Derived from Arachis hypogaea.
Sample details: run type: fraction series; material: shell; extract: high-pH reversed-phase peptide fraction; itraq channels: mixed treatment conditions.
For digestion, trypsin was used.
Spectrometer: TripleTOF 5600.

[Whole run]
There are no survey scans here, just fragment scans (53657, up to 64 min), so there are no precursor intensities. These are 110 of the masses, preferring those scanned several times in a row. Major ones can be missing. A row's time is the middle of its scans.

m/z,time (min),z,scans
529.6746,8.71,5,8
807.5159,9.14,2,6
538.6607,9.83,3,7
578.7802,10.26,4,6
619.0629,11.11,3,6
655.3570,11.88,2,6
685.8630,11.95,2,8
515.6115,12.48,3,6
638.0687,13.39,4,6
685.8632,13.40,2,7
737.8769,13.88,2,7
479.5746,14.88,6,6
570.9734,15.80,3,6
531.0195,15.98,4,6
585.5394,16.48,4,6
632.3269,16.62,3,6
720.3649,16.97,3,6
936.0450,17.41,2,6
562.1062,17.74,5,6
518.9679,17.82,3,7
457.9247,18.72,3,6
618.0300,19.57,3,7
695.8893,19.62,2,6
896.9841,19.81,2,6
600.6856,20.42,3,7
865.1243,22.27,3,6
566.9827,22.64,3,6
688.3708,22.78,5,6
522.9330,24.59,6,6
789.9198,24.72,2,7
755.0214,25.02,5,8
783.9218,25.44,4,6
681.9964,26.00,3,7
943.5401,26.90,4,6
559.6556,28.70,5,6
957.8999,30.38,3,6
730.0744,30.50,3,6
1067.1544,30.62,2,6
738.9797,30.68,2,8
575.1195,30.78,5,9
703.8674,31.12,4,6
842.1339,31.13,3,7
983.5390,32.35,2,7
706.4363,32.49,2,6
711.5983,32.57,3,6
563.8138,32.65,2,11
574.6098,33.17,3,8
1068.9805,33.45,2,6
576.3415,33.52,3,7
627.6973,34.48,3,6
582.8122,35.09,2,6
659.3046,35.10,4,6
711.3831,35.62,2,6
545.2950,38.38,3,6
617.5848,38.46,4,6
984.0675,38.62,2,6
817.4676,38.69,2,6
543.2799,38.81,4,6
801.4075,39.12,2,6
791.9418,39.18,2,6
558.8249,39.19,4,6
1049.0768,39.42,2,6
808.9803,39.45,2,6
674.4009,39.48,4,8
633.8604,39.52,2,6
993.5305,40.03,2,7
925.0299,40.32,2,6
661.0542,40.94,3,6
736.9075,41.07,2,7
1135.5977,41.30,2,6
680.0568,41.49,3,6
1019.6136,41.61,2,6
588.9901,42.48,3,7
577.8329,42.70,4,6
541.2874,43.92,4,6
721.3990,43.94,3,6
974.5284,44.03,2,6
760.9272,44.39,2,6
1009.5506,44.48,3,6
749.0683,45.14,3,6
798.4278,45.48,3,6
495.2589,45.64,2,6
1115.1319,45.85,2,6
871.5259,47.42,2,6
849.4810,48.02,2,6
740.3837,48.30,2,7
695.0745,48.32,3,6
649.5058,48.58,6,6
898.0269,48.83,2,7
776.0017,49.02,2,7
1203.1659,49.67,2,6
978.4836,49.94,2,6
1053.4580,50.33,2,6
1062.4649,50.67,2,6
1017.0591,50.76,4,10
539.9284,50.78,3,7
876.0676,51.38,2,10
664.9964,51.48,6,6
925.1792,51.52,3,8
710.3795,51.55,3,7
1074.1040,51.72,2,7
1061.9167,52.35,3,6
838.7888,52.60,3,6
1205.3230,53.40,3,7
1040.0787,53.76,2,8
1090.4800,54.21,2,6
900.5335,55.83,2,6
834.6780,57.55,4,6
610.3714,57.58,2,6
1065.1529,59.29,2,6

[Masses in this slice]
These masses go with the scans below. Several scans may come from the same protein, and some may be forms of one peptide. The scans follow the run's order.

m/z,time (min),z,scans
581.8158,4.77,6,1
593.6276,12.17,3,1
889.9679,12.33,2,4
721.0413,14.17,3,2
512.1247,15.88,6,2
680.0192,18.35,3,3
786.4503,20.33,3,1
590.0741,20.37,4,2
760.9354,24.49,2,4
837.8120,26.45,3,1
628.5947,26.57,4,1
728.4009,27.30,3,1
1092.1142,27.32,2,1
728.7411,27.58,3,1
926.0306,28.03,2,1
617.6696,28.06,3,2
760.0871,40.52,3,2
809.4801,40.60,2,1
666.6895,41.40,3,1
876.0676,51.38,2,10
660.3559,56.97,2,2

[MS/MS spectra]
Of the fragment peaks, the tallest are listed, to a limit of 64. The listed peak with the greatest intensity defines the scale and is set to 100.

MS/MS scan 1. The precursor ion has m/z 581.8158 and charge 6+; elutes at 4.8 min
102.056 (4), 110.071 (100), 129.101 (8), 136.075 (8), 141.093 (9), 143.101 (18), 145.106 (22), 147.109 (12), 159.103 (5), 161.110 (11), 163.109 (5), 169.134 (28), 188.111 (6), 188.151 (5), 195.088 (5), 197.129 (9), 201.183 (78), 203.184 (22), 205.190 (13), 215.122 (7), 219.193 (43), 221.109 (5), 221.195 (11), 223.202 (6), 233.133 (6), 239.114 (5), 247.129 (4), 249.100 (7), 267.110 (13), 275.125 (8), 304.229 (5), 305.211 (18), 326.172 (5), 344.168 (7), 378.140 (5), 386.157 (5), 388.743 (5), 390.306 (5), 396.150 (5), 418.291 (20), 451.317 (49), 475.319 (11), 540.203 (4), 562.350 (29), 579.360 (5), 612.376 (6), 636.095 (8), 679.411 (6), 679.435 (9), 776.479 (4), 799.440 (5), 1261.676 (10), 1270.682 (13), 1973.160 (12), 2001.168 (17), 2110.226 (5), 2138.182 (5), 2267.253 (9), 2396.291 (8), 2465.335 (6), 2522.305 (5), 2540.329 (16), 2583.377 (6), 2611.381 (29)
Peptide candidates:
* [+304.2054]-IGHK[+304.2054]K[+304.2054]EEEHHEESGAVPVEK[+304.2054] (firm)
Source protein: Dehydrin (Ahy_A07g036249, A0A445CFL9)
Fragment annotation: 102.056 = imm(E), 110.071 = imm(H), 169.134 = internal VP-CO, 195.088 = internal GH, 197.129 = internal VP, 239.114 = internal EH-CO, 247.129 = internal HH-CO, 249.100 = internal EH-H2O, 267.110 = internal EH, 275.125 = internal HH, 305.211 = intact tag, 326.172 = internal PVE, 378.140 = internal EEH-H2O, 388.743 = y(4)²⁺, 390.306 = a(1), 396.150 = internal EEH, 418.291 = b(1), 451.317 = y(1), 475.319 = b(2), 562.350 = y(2)-H2O, 612.376 = b(3), 679.435 = y(3), 776.479 = y(4), 799.440 = b(12)³⁺, 1261.676 = b(14)-H2O²⁺, 1270.682 = b(14)²⁺, 1973.160 = a(9), 2001.168 = b(9), 2110.226 = a(10), 2138.182 = b(10), 2267.253 = b(11), 2396.291 = b(12), 2465.335 = b(13)-H2O, 2522.305 = b(14)-H2O, 2540.329 = b(14), 2611.381 = b(15)

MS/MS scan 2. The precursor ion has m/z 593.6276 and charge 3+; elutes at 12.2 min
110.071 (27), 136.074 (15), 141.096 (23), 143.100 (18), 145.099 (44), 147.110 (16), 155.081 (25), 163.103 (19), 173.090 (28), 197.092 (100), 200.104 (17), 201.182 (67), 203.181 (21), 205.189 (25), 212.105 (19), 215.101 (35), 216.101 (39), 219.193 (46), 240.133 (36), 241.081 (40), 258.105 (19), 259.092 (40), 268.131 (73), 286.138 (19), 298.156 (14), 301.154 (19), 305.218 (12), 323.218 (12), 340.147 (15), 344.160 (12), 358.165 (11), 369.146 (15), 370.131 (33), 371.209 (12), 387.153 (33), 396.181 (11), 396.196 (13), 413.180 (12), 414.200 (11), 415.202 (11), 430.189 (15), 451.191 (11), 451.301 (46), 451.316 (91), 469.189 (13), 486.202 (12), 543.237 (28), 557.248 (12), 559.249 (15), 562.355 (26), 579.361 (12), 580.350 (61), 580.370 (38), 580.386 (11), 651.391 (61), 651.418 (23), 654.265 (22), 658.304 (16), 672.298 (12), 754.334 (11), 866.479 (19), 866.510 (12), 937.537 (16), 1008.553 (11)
Peptide candidates:
* [+42.0106]-ATAQEEVAASQAEK[+304.2054] (firm)
Source protein: Eukaryotic translation initiation factor 3 subunit G (Ahy_A03g011034, A0A445DPD6)
Fragment annotation: 197.092 = b(2)-H2O, 215.101 = b(2), 268.131 = b(3)-H2O, 286.138 = b(3), 396.181 = b(4)-H2O, 414.200 = b(4), 430.189 = internal TAQE, 451.316 = y(1), 543.237 = b(5), 562.355 = y(2)-H2O, 580.370 = y(2), 651.391 = y(3), 654.265 = b(6)-H2O, 754.334 = b(7)-NH3, 866.479 = y(5), 937.537 = y(6), 1008.553 = y(7)

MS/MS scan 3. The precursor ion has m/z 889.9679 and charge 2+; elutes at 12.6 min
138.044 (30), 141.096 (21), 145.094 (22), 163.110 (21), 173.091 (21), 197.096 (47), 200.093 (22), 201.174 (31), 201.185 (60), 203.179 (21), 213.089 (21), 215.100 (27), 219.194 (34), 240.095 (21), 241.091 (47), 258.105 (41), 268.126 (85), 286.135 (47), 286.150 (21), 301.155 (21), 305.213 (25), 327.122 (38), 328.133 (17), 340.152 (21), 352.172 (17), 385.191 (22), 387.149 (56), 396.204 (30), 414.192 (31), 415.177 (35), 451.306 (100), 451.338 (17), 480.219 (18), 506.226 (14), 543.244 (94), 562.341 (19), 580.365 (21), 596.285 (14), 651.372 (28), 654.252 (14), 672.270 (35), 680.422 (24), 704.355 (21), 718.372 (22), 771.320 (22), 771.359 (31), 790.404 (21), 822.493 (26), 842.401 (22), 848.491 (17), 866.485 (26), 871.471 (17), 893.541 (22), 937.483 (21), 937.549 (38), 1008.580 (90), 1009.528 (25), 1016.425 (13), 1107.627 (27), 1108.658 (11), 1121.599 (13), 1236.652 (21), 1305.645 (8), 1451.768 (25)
Same neutral mass as scan 2, at another charge and at about the same time. The peaks in common include that scan's b(2), b(3), b(4), b(5), y(2) and y(5).
Peptide candidates:
* [+42.0106]-ATAQEEVAASQAEK[+304.2054] (firm)
Source protein: Eukaryotic translation initiation factor 3 subunit G (Ahy_A03g011034, A0A445DPD6)
Fragment annotation: 197.096 = b(2)-H2O, 215.100 = b(2), 268.126 = b(3)-H2O, 286.135 = b(3), 305.213 = intact tag, 387.149 = internal QEE, 414.192 = b(4), 543.244 = b(5), 562.341 = y(2)-H2O, 580.365 = y(2), 771.359 = b(7), 842.401 = b(8), 848.491 = y(5)-H2O, 866.485 = y(5), 1008.580 = y(7), 1107.627 = y(8), 1236.652 = y(9)

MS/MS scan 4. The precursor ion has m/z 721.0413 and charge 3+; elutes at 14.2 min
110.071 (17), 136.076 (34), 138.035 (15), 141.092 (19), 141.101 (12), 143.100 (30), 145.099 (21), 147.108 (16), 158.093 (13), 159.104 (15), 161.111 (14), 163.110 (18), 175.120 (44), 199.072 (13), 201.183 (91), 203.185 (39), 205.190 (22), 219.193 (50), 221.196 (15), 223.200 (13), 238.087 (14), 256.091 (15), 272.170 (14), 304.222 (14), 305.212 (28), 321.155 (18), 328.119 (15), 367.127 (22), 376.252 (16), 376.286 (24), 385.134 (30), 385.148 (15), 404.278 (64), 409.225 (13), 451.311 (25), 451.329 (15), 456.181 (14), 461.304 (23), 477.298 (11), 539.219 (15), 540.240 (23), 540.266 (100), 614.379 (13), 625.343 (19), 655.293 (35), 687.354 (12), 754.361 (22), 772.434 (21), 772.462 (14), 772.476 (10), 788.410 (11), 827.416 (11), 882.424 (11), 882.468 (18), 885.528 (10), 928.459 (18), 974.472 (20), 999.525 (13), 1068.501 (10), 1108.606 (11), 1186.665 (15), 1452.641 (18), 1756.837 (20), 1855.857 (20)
Peptide candidates:
* [+304.2054]-VGPDDADK[+304.2054]VDMAYR isolated at M+1 (firm)
Source protein: Alanine--tRNA ligase (Ahy_B03g067845, A0A445A7V3)
Fragment annotation: 136.076 = imm(Y), 158.093 = y(1)-NH3, 175.120 = y(1), 305.212 = intact tag, 321.155 = y(2)-NH3, 376.286 = a(1), 404.278 = b(1), 409.225 = y(3), 461.304 = b(2), 540.266 = y(4), 655.293 = y(5), 754.361 = y(6), 788.410 = b(5), 974.472 = b(7), 1186.665 = y(7), 1756.837 = y(13)

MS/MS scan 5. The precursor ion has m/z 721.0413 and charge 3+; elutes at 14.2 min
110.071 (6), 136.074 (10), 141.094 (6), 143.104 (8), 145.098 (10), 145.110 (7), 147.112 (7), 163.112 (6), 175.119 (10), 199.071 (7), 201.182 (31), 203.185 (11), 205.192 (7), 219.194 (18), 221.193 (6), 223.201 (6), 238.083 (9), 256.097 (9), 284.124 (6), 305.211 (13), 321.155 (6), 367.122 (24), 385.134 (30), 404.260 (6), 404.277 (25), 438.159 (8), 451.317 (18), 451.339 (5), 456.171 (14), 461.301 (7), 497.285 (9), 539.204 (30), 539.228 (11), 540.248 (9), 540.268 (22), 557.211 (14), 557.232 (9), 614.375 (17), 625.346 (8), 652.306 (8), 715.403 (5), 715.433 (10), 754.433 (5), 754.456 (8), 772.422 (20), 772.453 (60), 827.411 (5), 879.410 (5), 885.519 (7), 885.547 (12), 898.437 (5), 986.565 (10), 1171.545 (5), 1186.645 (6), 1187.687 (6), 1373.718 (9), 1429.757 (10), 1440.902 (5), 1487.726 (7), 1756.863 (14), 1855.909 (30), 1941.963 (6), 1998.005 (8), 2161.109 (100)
Peptide candidates:
* [+304.2054]-VGPDDADK[+304.2054]VDMAYR isolated at M+1 (fair)
Source protein: Alanine--tRNA ligase (Ahy_B03g067845, A0A445A7V3), if the peptide is right
Fragment annotation: 136.074 = imm(Y), 175.119 = y(1), 305.211 = intact tag, 321.155 = y(2)-NH3, 404.277 = b(1), 461.301 = b(2), 540.268 = y(4), 1186.645 = y(7), 1487.726 = y(10), 1756.863 = y(13)

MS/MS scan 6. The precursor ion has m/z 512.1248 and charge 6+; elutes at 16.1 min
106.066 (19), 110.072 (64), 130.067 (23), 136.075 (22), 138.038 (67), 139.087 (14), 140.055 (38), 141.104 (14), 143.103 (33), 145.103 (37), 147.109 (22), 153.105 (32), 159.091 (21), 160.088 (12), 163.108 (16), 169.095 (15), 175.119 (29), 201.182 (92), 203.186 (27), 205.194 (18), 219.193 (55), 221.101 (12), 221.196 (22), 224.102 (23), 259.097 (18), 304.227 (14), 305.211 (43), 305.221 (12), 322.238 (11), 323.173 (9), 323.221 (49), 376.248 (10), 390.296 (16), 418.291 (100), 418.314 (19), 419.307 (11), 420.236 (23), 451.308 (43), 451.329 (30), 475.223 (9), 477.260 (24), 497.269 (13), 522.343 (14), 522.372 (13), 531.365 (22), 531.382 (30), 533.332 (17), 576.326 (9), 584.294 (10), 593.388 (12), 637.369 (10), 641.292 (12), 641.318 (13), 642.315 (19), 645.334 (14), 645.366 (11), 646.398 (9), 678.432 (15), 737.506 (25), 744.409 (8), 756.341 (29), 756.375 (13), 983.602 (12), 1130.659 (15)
Peptide candidates: no peptide assigned

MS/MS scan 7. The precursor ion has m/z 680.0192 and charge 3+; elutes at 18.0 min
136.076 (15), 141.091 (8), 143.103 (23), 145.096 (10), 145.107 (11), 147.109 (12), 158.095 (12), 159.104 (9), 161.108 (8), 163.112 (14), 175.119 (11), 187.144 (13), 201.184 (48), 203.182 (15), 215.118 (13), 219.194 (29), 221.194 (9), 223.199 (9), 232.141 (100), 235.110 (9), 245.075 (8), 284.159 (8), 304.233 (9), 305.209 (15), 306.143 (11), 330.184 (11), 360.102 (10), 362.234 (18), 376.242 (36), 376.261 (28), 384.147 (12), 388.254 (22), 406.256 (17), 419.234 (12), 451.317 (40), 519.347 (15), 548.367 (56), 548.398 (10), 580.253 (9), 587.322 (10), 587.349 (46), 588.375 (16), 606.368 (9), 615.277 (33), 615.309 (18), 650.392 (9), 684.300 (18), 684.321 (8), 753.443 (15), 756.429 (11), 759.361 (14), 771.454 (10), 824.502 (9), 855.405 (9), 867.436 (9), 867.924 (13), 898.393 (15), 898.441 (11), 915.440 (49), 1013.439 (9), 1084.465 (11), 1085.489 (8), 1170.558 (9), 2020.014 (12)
Peptide candidates:
* [+304.2054]-TLSFAIADGSRPGNDGR (firm)
Source protein: Alanine--tRNA ligase (Ahy_B03g067845, A0A445A7V3)
Fragment annotation: 158.095 = y(1)-NH3, 175.119 = y(1), 215.118 = y(2)-NH3, 232.141 = y(2), 306.143 = internal SFA, 406.256 = b(1), 519.347 = b(2), 588.375 = b(3)-H2O, 606.368 = b(3), 615.277 = y(6), 753.443 = b(4), 915.440 = y(9), 1013.439 = y(10)-NH3, 1084.465 = y(11)-NH3

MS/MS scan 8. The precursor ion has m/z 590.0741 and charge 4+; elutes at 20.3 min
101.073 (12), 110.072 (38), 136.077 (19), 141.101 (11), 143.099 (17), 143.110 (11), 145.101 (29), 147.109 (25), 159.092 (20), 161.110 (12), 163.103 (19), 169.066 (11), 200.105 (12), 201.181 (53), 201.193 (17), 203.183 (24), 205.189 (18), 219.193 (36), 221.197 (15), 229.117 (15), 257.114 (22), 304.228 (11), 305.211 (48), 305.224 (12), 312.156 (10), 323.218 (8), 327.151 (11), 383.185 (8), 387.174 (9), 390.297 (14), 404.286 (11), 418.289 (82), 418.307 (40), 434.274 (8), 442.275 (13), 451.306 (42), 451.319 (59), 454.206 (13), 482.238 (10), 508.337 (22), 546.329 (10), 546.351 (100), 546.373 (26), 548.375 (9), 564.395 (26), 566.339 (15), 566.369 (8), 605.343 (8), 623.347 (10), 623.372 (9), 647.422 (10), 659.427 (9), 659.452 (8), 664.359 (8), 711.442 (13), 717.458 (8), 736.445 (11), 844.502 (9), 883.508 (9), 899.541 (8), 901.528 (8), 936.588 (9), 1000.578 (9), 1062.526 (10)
Peptide candidates:
* [+304.2054]-IQLGQGSAAQVTSTM[+15.9949]LK[+304.2054] (firm)
Source protein: Mitochondrial dicarboxylate/tricarboxylate transporter DTC (Ahy_B10g106520, A0A444XBQ4)
Fragment annotation: 305.211 = intact tag, 390.297 = a(1), 418.289 = b(1), 451.319 = y(1), 546.351 = b(2), 564.395 = y(2), 605.343 = y(8)-H2O²⁺, 659.427 = b(3), 711.442 = y(3), 844.502 = b(5), 883.508 = b(6)-H2O, 901.528 = b(6), 1000.578 = y(6)

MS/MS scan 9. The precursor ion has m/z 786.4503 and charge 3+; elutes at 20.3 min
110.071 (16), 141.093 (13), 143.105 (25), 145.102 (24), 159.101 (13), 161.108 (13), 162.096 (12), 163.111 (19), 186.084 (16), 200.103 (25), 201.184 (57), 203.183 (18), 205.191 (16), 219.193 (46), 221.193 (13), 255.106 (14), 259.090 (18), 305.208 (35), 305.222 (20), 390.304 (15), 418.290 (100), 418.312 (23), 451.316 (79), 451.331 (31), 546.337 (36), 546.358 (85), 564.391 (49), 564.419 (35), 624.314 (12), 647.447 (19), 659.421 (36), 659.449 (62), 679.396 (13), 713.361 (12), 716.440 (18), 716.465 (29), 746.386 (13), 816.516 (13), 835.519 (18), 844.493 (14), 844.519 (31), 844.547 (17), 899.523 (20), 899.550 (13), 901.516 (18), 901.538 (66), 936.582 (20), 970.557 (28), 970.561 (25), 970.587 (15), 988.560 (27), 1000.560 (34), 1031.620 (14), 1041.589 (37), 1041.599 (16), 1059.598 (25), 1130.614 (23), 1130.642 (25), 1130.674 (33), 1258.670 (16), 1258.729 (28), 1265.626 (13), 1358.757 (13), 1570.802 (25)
Same neutral mass as scan 8, in a different charge state and at about the same time. Shared peaks include scan 8's b(1), b(2), b(5), b(6), y(1) and y(6).
Peptide candidates:
* [+304.2054]-IQLGQGSAAQVTSTM[+15.9949]LK[+304.2054] (firm)
Source protein: Mitochondrial dicarboxylate/tricarboxylate transporter DTC (Ahy_B10g106520, A0A444XBQ4)
Fragment annotation: 390.304 = a(1), 418.290 = b(1), 451.316 = y(1), 546.358 = b(2), 659.449 = b(3), 716.465 = b(4), 816.516 = a(5), 835.519 = y(5)-CH4SO, 844.519 = b(5), 899.523 = y(5), 901.538 = b(6), 970.561 = b(7)-H2O, 988.560 = b(7), 1000.560 = y(6), 1041.599 = b(8)-H2O, 1059.598 = b(8), 1130.642 = b(9), 1258.729 = b(10)

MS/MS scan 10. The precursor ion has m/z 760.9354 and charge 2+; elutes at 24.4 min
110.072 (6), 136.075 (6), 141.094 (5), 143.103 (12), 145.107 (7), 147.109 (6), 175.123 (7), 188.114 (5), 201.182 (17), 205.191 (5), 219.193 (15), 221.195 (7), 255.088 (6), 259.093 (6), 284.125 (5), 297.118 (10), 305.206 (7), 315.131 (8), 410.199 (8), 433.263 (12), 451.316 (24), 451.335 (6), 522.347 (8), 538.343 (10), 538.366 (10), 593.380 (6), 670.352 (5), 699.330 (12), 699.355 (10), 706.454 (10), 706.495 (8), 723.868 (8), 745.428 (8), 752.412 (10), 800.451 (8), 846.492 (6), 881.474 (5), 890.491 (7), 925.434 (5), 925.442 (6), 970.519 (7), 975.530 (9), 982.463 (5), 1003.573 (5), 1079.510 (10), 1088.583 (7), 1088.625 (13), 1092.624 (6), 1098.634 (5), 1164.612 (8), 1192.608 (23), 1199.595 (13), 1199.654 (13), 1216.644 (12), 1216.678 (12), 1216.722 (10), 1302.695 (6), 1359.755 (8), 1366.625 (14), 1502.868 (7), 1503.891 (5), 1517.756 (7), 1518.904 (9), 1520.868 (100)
Peptide candidates:
* [+304.2054]-QLETGGLVIMR (good)
Source protein: J domain-containing protein (Ahy_A05g024565, A0A445D6P8)
Fragment annotation: 433.263 = b(1), 745.428 = y(7), 846.492 = y(8), 890.491 = b(6), 975.530 = y(9), 1003.573 = b(7), 1088.625 = y(10)

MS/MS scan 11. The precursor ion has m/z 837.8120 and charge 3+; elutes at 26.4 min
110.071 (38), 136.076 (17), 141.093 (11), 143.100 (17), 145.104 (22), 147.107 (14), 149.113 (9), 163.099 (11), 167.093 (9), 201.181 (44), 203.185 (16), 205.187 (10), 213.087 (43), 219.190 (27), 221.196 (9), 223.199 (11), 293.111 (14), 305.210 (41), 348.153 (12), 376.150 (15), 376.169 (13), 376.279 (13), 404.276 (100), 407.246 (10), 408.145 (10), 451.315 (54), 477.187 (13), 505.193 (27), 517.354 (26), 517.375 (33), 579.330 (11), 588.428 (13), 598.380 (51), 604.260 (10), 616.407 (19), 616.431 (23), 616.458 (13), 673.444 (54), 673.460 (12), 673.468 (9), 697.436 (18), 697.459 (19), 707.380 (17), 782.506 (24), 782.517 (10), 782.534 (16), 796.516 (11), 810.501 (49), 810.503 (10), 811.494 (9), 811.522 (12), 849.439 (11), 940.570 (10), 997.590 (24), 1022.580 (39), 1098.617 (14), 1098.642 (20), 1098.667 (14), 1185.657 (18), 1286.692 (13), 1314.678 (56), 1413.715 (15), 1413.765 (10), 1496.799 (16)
Peptide candidates:
* [+304.2054]-VLVGHPDYEVTGGSVVFK[+304.2054] (firm)
Source protein: ABC transporter domain-containing protein (Ahy_B03g064546, A0A444ZZT3)
Fragment annotation: 110.071 = imm(H), 136.076 = imm(Y), 213.087 = internal PD, 293.111 = internal YE, 305.210 = intact tag, 376.150 = internal PDY, 376.279 = a(1), 404.276 = b(1), 451.315 = y(1), 517.375 = b(2), 588.428 = a(3), 598.380 = y(2), 604.260 = internal PDYEV, 616.431 = b(3), 673.460 = b(4), 697.459 = y(3), 707.380 = b(10)²⁺, 782.517 = a(5), 796.516 = y(4), 810.503 = b(5), 849.439 = b(14)-H2O²⁺, 940.570 = y(6), 997.590 = y(7), 1022.580 = b(7), 1098.642 = y(8), 1185.657 = b(8), 1286.692 = a(9), 1314.678 = b(9), 1413.765 = b(10), 1496.799 = b(11)-H2O

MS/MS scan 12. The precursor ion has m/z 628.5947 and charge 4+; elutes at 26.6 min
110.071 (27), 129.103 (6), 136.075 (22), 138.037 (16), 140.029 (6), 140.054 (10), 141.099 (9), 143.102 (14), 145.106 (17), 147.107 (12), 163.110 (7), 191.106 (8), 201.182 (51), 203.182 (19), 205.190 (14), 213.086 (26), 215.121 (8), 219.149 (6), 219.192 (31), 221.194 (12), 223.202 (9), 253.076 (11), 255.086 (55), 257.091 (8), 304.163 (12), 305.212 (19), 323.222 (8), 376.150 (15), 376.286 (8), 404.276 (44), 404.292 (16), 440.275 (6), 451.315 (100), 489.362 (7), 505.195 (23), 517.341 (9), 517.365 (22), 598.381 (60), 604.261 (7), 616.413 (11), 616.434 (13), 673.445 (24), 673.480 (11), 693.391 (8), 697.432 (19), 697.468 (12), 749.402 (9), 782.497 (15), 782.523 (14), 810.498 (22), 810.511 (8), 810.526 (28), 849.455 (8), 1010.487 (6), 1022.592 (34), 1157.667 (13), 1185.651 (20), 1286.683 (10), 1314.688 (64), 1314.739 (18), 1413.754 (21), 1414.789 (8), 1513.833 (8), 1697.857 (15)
Same neutral mass as scan 11, in a different charge state and at about the same time. The peaks in common include that scan's b(5), b(7), b(8), b(9), b(10), y(1), y(2) and y(3).
Peptide candidates:
* [+304.2054]-VLVGHPDYEVTGGSVVFK[+304.2054] (firm)
Source protein: ABC transporter domain-containing protein (Ahy_B03g064546, A0A444ZZT3)
Fragment annotation: 110.071 = imm(H), 136.075 = imm(Y), 213.086 = internal PD, 305.212 = intact tag, 376.150 = internal PDY, 376.286 = a(1), 404.276 = b(1), 451.315 = y(1), 489.362 = a(2), 517.365 = b(2), 598.381 = y(2), 604.261 = internal PDYEV, 616.434 = b(3), 673.445 = b(4), 697.468 = y(3), 810.511 = b(5), 849.455 = b(14)-H2O²⁺, 1022.592 = b(7), 1185.651 = b(8), 1314.688 = b(9), 1413.754 = b(10), 1697.857 = b(14)-H2O

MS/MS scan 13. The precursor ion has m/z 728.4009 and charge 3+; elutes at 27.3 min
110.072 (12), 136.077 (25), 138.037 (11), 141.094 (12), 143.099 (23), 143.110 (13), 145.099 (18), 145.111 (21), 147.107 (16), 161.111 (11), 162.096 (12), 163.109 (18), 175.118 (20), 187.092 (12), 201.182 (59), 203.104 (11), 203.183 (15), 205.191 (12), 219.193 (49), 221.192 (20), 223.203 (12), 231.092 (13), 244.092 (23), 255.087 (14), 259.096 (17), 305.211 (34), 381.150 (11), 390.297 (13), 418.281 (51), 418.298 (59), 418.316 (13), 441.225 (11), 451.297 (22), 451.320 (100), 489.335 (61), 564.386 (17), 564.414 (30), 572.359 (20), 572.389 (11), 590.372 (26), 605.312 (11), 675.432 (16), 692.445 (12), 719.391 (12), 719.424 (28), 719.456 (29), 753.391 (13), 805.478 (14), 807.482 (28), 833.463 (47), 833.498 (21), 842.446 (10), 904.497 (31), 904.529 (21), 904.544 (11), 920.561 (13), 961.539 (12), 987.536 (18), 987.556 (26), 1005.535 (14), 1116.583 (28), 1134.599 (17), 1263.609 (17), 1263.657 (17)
Peptide candidates:
* [+304.2054]-LATENATEEIDQLK[+304.2054] (firm)
Source protein: Structural maintenance of chromosomes protein (Ahy_B02g058606, A0A445AEY8)
Fragment annotation: 305.211 = intact tag, 390.297 = a(1), 418.298 = b(1), 451.320 = y(1), 489.335 = b(2), 564.414 = y(2), 590.372 = b(3), 675.432 = y(3)-NH3, 719.424 = b(4), 807.482 = y(4), 833.463 = b(5), 904.497 = b(6), 920.561 = y(5), 987.536 = b(7)-H2O, 1005.535 = b(7), 1116.583 = b(8)-H2O, 1134.599 = b(8), 1263.657 = b(9)

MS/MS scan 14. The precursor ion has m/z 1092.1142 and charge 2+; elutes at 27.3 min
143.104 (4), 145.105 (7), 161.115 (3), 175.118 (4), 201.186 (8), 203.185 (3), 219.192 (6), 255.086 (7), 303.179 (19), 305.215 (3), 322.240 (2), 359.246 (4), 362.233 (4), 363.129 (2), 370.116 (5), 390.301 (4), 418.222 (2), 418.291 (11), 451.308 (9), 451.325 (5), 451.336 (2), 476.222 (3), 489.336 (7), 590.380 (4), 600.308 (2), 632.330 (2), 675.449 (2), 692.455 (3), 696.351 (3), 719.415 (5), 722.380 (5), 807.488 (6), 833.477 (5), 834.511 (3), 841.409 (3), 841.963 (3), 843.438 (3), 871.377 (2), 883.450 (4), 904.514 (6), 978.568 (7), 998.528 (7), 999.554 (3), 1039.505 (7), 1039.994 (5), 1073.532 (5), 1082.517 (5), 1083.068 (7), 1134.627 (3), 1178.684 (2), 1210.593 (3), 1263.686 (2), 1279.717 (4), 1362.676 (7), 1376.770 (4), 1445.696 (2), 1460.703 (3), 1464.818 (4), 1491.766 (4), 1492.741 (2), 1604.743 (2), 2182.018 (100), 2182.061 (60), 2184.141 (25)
The same neutral mass as scan 13, at another charge and at about the same time. Shared peaks include that scan's b(1), b(2), b(3), b(4), b(5), b(6), y(1) and y(4).
Peptide candidates:
* [+304.2054]-LATENATEEIDQLK[+304.2054] (firm)
Source protein: Structural maintenance of chromosomes protein (Ahy_B02g058606, A0A445AEY8)
Fragment annotation: 305.215 = intact tag, 390.301 = a(1), 418.291 = b(1), 451.325 = y(1), 489.336 = b(2), 590.380 = b(3), 692.455 = y(3), 719.415 = b(4), 807.488 = y(4), 833.477 = b(5), 883.450 = y(13)²⁺, 904.514 = b(6), 1279.717 = y(8), 1491.766 = b(11)

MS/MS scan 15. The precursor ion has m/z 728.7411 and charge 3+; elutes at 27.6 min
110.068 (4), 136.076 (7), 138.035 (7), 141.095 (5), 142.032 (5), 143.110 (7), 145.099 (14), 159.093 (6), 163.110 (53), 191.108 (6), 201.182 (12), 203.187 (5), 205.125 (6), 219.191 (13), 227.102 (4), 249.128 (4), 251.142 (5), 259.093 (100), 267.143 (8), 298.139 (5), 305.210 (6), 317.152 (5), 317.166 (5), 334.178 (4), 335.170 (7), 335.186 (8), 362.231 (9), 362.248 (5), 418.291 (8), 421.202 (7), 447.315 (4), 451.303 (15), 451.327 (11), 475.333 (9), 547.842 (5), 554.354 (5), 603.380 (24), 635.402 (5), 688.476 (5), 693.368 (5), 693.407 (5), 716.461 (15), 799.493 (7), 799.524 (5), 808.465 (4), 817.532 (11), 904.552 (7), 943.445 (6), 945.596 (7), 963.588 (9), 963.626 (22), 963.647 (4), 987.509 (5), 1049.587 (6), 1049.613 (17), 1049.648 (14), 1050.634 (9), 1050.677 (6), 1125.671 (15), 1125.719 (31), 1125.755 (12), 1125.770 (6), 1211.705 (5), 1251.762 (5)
Peptide candidates:
* [+304.2054]-LATENATEEIDQLK[+304.2054] isolated at M+1 (speculative)
* [+304.2054]-GQLLTAIGWDPYNK[+304.2054] (speculative)
* [+304.2054]-LATEN[+0.9840]ATEEIDQLK[+304.2054] (speculative)
Source protein: Structural maintenance of chromosomes protein (Ahy_B02g058606, A0A445AEY8), if the peptide is right
Fragment annotation for the leading candidate: 305.210 = intact tag, 418.291 = b(1), 451.327 = y(1), 1049.613 = y(6)

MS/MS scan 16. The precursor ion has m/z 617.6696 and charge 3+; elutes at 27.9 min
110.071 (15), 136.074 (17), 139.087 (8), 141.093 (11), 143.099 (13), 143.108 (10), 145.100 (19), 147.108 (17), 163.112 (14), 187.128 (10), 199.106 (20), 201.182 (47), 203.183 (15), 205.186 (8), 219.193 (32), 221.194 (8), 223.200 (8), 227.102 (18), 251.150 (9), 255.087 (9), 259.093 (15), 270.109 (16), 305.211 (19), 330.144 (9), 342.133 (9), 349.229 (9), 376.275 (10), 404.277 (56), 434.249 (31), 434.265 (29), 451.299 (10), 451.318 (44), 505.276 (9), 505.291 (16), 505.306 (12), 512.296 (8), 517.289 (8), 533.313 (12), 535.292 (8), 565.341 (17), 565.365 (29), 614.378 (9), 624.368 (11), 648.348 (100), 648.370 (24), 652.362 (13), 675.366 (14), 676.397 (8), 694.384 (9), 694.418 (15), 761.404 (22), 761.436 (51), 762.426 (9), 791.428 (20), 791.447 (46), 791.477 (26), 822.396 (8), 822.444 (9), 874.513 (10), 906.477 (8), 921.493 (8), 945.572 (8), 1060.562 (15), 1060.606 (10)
Peptide candidates:
* [+304.2054]-VEDLLADPENK[+304.2054] (firm)
Source protein: Alanine--tRNA ligase (Ahy_B03g067845, A0A445A7V3)
Fragment annotation: 305.211 = intact tag, 404.277 = b(1), 451.318 = y(1), 533.313 = b(2), 565.365 = y(2), 648.348 = b(3), 676.397 = y(3)-H2O, 761.436 = b(4), 791.447 = y(4), 874.513 = b(5), 906.477 = y(5), 945.572 = b(6), 1060.562 = b(7)

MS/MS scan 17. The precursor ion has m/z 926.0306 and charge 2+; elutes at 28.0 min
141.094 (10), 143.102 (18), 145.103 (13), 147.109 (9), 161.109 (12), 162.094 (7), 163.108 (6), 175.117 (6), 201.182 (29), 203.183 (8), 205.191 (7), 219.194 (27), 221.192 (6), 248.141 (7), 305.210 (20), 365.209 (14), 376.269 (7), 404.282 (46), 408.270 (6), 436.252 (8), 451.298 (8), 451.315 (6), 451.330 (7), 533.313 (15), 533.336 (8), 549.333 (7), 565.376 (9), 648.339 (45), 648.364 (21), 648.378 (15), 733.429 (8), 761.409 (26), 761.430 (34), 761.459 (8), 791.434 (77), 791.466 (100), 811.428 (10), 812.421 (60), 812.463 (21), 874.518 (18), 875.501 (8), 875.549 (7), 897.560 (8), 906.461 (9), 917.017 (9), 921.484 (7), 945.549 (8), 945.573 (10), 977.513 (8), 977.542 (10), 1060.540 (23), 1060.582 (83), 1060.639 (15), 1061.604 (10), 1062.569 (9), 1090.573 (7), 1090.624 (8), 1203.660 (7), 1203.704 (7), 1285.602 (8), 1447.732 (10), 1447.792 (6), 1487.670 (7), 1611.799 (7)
Same neutral mass as scan 16, in a different charge state and at about the same time. Shared peaks include that scan's b(1), b(2), b(3), b(4), b(5), b(7), y(1) and y(5).
Peptide candidates:
* [+304.2054]-VEDLLADPENK[+304.2054] (firm)
Source protein: Alanine--tRNA ligase (Ahy_B03g067845, A0A445A7V3)
Fragment annotation: 305.210 = intact tag, 404.282 = b(1), 451.315 = y(1), 533.313 = b(2), 648.339 = b(3), 761.430 = b(4), 791.466 = y(4), 874.518 = b(5), 906.461 = y(5), 917.017 = parent-H2O²⁺, 945.549 = b(6), 977.513 = y(6), 1060.582 = b(7), 1090.624 = y(7), 1203.704 = y(8), 1447.732 = y(10)

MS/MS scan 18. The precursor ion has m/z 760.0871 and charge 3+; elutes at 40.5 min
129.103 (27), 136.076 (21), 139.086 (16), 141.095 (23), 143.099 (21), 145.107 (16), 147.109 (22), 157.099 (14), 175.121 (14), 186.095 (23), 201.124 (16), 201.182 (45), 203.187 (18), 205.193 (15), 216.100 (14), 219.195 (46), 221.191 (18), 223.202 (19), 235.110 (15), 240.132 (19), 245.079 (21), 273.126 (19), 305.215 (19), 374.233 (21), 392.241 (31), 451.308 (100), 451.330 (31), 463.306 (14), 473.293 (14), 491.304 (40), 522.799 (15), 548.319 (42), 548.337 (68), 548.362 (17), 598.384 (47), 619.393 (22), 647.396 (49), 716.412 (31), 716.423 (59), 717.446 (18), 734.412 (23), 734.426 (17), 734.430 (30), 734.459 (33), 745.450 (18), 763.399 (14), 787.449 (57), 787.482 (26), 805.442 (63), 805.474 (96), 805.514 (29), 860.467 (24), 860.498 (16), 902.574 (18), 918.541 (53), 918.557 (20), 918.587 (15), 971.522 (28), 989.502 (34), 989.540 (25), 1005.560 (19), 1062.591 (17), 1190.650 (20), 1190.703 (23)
Peptide candidates:
* [+304.2054]-SVGVSAISGAGVEDFFK[+304.2054] (firm)
Source protein: GPN-loop GTPase (Ahy_B10g101013, A0A444WYD6)
Fragment annotation: 392.241 = b(1), 451.308 = y(1), 463.306 = a(2), 473.293 = b(2)-H2O, 491.304 = b(2), 548.337 = b(3), 598.384 = y(2), 647.396 = b(4), 716.423 = b(5)-H2O, 734.430 = b(5), 745.450 = y(3), 787.449 = b(6)-H2O, 805.474 = b(6), 860.467 = y(4), 918.557 = b(7), 971.522 = y(5)-H2O, 989.540 = y(5), 1062.591 = b(9), 1190.650 = b(11)

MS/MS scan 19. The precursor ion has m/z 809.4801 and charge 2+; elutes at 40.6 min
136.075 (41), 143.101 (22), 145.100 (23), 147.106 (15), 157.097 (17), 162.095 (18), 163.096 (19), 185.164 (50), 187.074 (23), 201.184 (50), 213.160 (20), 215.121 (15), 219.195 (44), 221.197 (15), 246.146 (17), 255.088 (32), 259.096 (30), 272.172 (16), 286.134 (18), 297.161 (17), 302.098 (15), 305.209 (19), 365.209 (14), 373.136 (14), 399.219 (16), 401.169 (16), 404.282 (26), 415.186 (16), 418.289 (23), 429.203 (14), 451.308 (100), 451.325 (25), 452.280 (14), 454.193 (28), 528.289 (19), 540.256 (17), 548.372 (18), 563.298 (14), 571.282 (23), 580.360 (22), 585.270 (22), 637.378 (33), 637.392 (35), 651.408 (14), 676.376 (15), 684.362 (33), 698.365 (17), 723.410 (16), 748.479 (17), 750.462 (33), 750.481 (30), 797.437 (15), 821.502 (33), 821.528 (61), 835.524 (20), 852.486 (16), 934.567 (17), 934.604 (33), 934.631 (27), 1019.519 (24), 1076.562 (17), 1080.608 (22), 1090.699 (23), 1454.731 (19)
Peptide candidates:
* IVADEGVLALWK[+304.2054] (firm)
Source protein: Mitochondrial dicarboxylate/tricarboxylate transporter DTC (Ahy_B10g106520, A0A444XBQ4)
Fragment annotation: 185.164 = a(2), 213.160 = b(2), 302.098 = internal DEG, 373.136 = internal ADEG, 399.219 = b(4), 401.169 = internal DEGV, 415.186 = internal VADE, 451.325 = y(1), 637.392 = y(2), 684.362 = b(7), 750.481 = y(3), 797.437 = b(8), 821.528 = y(4), 934.604 = y(5), 1090.699 = y(7)

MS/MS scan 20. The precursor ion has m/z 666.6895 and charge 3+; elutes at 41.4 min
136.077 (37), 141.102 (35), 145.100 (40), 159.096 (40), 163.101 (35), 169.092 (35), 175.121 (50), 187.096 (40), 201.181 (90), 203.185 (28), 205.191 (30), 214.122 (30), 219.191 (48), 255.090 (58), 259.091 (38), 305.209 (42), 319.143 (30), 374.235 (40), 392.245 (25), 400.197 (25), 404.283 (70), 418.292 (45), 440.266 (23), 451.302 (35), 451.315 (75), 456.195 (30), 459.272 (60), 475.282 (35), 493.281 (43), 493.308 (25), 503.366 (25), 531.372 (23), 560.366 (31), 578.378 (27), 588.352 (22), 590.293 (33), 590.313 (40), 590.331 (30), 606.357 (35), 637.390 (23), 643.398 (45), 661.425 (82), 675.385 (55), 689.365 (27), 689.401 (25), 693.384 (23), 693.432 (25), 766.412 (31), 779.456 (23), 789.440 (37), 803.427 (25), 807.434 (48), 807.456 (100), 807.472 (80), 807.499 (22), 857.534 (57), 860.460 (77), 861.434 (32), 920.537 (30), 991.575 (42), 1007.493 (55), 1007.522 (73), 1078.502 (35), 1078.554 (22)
Peptide candidates:
* [+304.2054]-STLSNLAFGNVMAAAAR (firm)
Source protein: Thioredoxin domain-containing protein (Ahy_A10g049771, A0A445B7W4)
Fragment annotation: 175.121 = y(1), 214.122 = internal AAA, 319.143 = internal FGN, 392.245 = b(1), 459.272 = y(5), 475.282 = b(2)-H2O, 578.378 = a(3), 590.313 = y(6), 789.440 = b(5)-H2O, 803.427 = y(8), 807.456 = b(5), 860.460 = y(9), 920.537 = b(6), 991.575 = b(7), 1007.522 = y(10), 1078.554 = y(11)

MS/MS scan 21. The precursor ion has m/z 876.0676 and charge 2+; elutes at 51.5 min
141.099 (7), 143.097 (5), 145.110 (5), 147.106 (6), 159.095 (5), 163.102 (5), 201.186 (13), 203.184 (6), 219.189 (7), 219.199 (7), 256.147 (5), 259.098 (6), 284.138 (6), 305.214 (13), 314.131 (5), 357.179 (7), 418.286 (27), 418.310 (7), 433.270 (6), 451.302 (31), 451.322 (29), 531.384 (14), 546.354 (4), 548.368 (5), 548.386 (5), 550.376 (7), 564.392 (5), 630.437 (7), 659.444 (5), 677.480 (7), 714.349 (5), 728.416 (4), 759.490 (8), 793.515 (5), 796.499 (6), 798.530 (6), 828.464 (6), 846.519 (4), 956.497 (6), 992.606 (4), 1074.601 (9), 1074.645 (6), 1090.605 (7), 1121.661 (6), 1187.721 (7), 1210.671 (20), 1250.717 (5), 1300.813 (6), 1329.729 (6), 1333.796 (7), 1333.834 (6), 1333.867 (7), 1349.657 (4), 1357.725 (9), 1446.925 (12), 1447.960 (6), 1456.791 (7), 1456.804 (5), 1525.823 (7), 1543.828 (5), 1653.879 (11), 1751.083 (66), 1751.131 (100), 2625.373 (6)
Peptide candidates:
* [+304.2054]-ILVESIDLIK[+304.2054] (firm)
Source protein: glutathione transferase (Ahy_B06g082149, A0A444YMV2)
Fragment annotation: 305.214 = intact tag, 451.322 = y(1), 531.384 = b(2), 564.392 = y(2), 630.437 = b(3), 677.480 = y(3), 759.490 = b(4), 846.519 = b(5), 1074.645 = b(7), 1121.661 = y(7), 1187.721 = b(8), 1300.813 = b(9), 1333.834 = y(9)

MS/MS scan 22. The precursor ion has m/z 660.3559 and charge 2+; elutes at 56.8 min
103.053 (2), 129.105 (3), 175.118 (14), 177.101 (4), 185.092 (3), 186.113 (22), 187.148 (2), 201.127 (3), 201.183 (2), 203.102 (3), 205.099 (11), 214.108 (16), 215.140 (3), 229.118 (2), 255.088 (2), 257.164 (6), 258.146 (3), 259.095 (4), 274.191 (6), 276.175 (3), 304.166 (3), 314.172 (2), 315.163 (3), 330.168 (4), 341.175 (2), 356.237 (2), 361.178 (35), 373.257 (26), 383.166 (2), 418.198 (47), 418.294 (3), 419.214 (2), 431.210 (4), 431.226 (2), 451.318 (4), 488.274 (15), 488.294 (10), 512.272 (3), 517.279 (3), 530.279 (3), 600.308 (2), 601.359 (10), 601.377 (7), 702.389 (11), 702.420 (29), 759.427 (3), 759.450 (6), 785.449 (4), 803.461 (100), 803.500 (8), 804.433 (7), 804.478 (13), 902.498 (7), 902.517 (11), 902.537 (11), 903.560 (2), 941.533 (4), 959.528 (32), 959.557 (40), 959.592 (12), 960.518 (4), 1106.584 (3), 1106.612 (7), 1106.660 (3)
Peptide candidates: none found

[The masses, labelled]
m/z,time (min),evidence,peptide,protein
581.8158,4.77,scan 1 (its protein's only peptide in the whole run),[+304.2054]-IGHK[+304.2054]K[+304.2054]EEEHHEESGAVPVEK[+304.2054],Dehydrin (A0A445CFL9) (rests on one peptide)
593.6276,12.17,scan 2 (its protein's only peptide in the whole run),[+42.0106]-ATAQEEVAASQAEK[+304.2054],Eukaryotic translation initiation factor 3 subunit G (A0A445DPD6) (rests on one peptide)
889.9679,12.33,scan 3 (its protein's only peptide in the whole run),[+42.0106]-ATAQEEVAASQAEK[+304.2054],Eukaryotic translation initiation factor 3 subunit G (A0A445DPD6) (rests on one peptide)
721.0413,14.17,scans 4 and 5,[+304.2054]-VGPDDADK[+304.2054]VDMAYR isolated at M+1,Alanine--tRNA ligase (A0A445A7V3)
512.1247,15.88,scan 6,not assigned,-
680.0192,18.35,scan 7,[+304.2054]-TLSFAIADGSRPGNDGR,Alanine--tRNA ligase (A0A445A7V3)
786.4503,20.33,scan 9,[+304.2054]-IQLGQGSAAQVTSTM[+15.9949]LK[+304.2054],Mitochondrial dicarboxylate/tricarboxylate transporter DTC (A0A444XBQ4)
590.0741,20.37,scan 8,[+304.2054]-IQLGQGSAAQVTSTM[+15.9949]LK[+304.2054],Mitochondrial dicarboxylate/tricarboxylate transporter DTC (A0A444XBQ4)
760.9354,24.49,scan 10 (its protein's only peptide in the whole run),[+304.2054]-QLETGGLVIMR,J domain-containing protein (A0A445D6P8) (rests on one peptide)
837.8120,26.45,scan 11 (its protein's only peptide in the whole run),[+304.2054]-VLVGHPDYEVTGGSVVFK[+304.2054],ABC transporter domain-containing protein (A0A444ZZT3) (rests on one peptide)
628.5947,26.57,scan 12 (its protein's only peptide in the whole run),[+304.2054]-VLVGHPDYEVTGGSVVFK[+304.2054],ABC transporter domain-containing protein (A0A444ZZT3) (rests on one peptide)
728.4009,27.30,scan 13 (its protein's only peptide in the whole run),[+304.2054]-LATENATEEIDQLK[+304.2054],Structural maintenance of chromosomes protein (A0A445AEY8) (rests on one peptide)
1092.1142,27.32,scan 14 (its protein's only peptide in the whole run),[+304.2054]-LATENATEEIDQLK[+304.2054],Structural maintenance of chromosomes protein (A0A445AEY8) (rests on one peptide)
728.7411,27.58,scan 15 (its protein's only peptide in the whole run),[+304.2054]-LATENATEEIDQLK[+304.2054] isolated at M+1 (only a guess),"Structural maintenance of chromosomes protein (A0A445AEY8), if the peptide is right (rests on one peptide)"
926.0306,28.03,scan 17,[+304.2054]-VEDLLADPENK[+304.2054],Alanine--tRNA ligase (A0A445A7V3)
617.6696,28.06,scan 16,[+304.2054]-VEDLLADPENK[+304.2054],Alanine--tRNA ligase (A0A445A7V3)
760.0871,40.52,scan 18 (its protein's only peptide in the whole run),[+304.2054]-SVGVSAISGAGVEDFFK[+304.2054],GPN-loop GTPase (A0A444WYD6) (rests on one peptide)
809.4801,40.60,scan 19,IVADEGVLALWK[+304.2054],Mitochondrial dicarboxylate/tricarboxylate transporter DTC (A0A444XBQ4)
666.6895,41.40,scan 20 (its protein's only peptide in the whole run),[+304.2054]-STLSNLAFGNVMAAAAR,Thioredoxin domain-containing protein (A0A445B7W4) (rests on one peptide)
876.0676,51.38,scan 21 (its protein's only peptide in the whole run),[+304.2054]-ILVESIDLIK[+304.2054],glutathione transferase (A0A444YMV2) (rests on one peptide)
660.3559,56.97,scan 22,not assigned,-

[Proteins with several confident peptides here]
- Scans 4, 7, 16 and 17: 3 peptides of Alanine--tRNA ligase (Ahy_B03g067845, A0A445A7V3). These scans cover residues 340-353, 361-377 and 726-736 of its 1048 residues. Scan 5 may belong here too.
- Scans 8, 9 and 19: 2 peptides of Mitochondrial dicarboxylate/tricarboxylate transporter DTC (Ahy_B10g106520, A0A444XBQ4). These scans cover residues 46-62 and 161-172 of its 302 residues.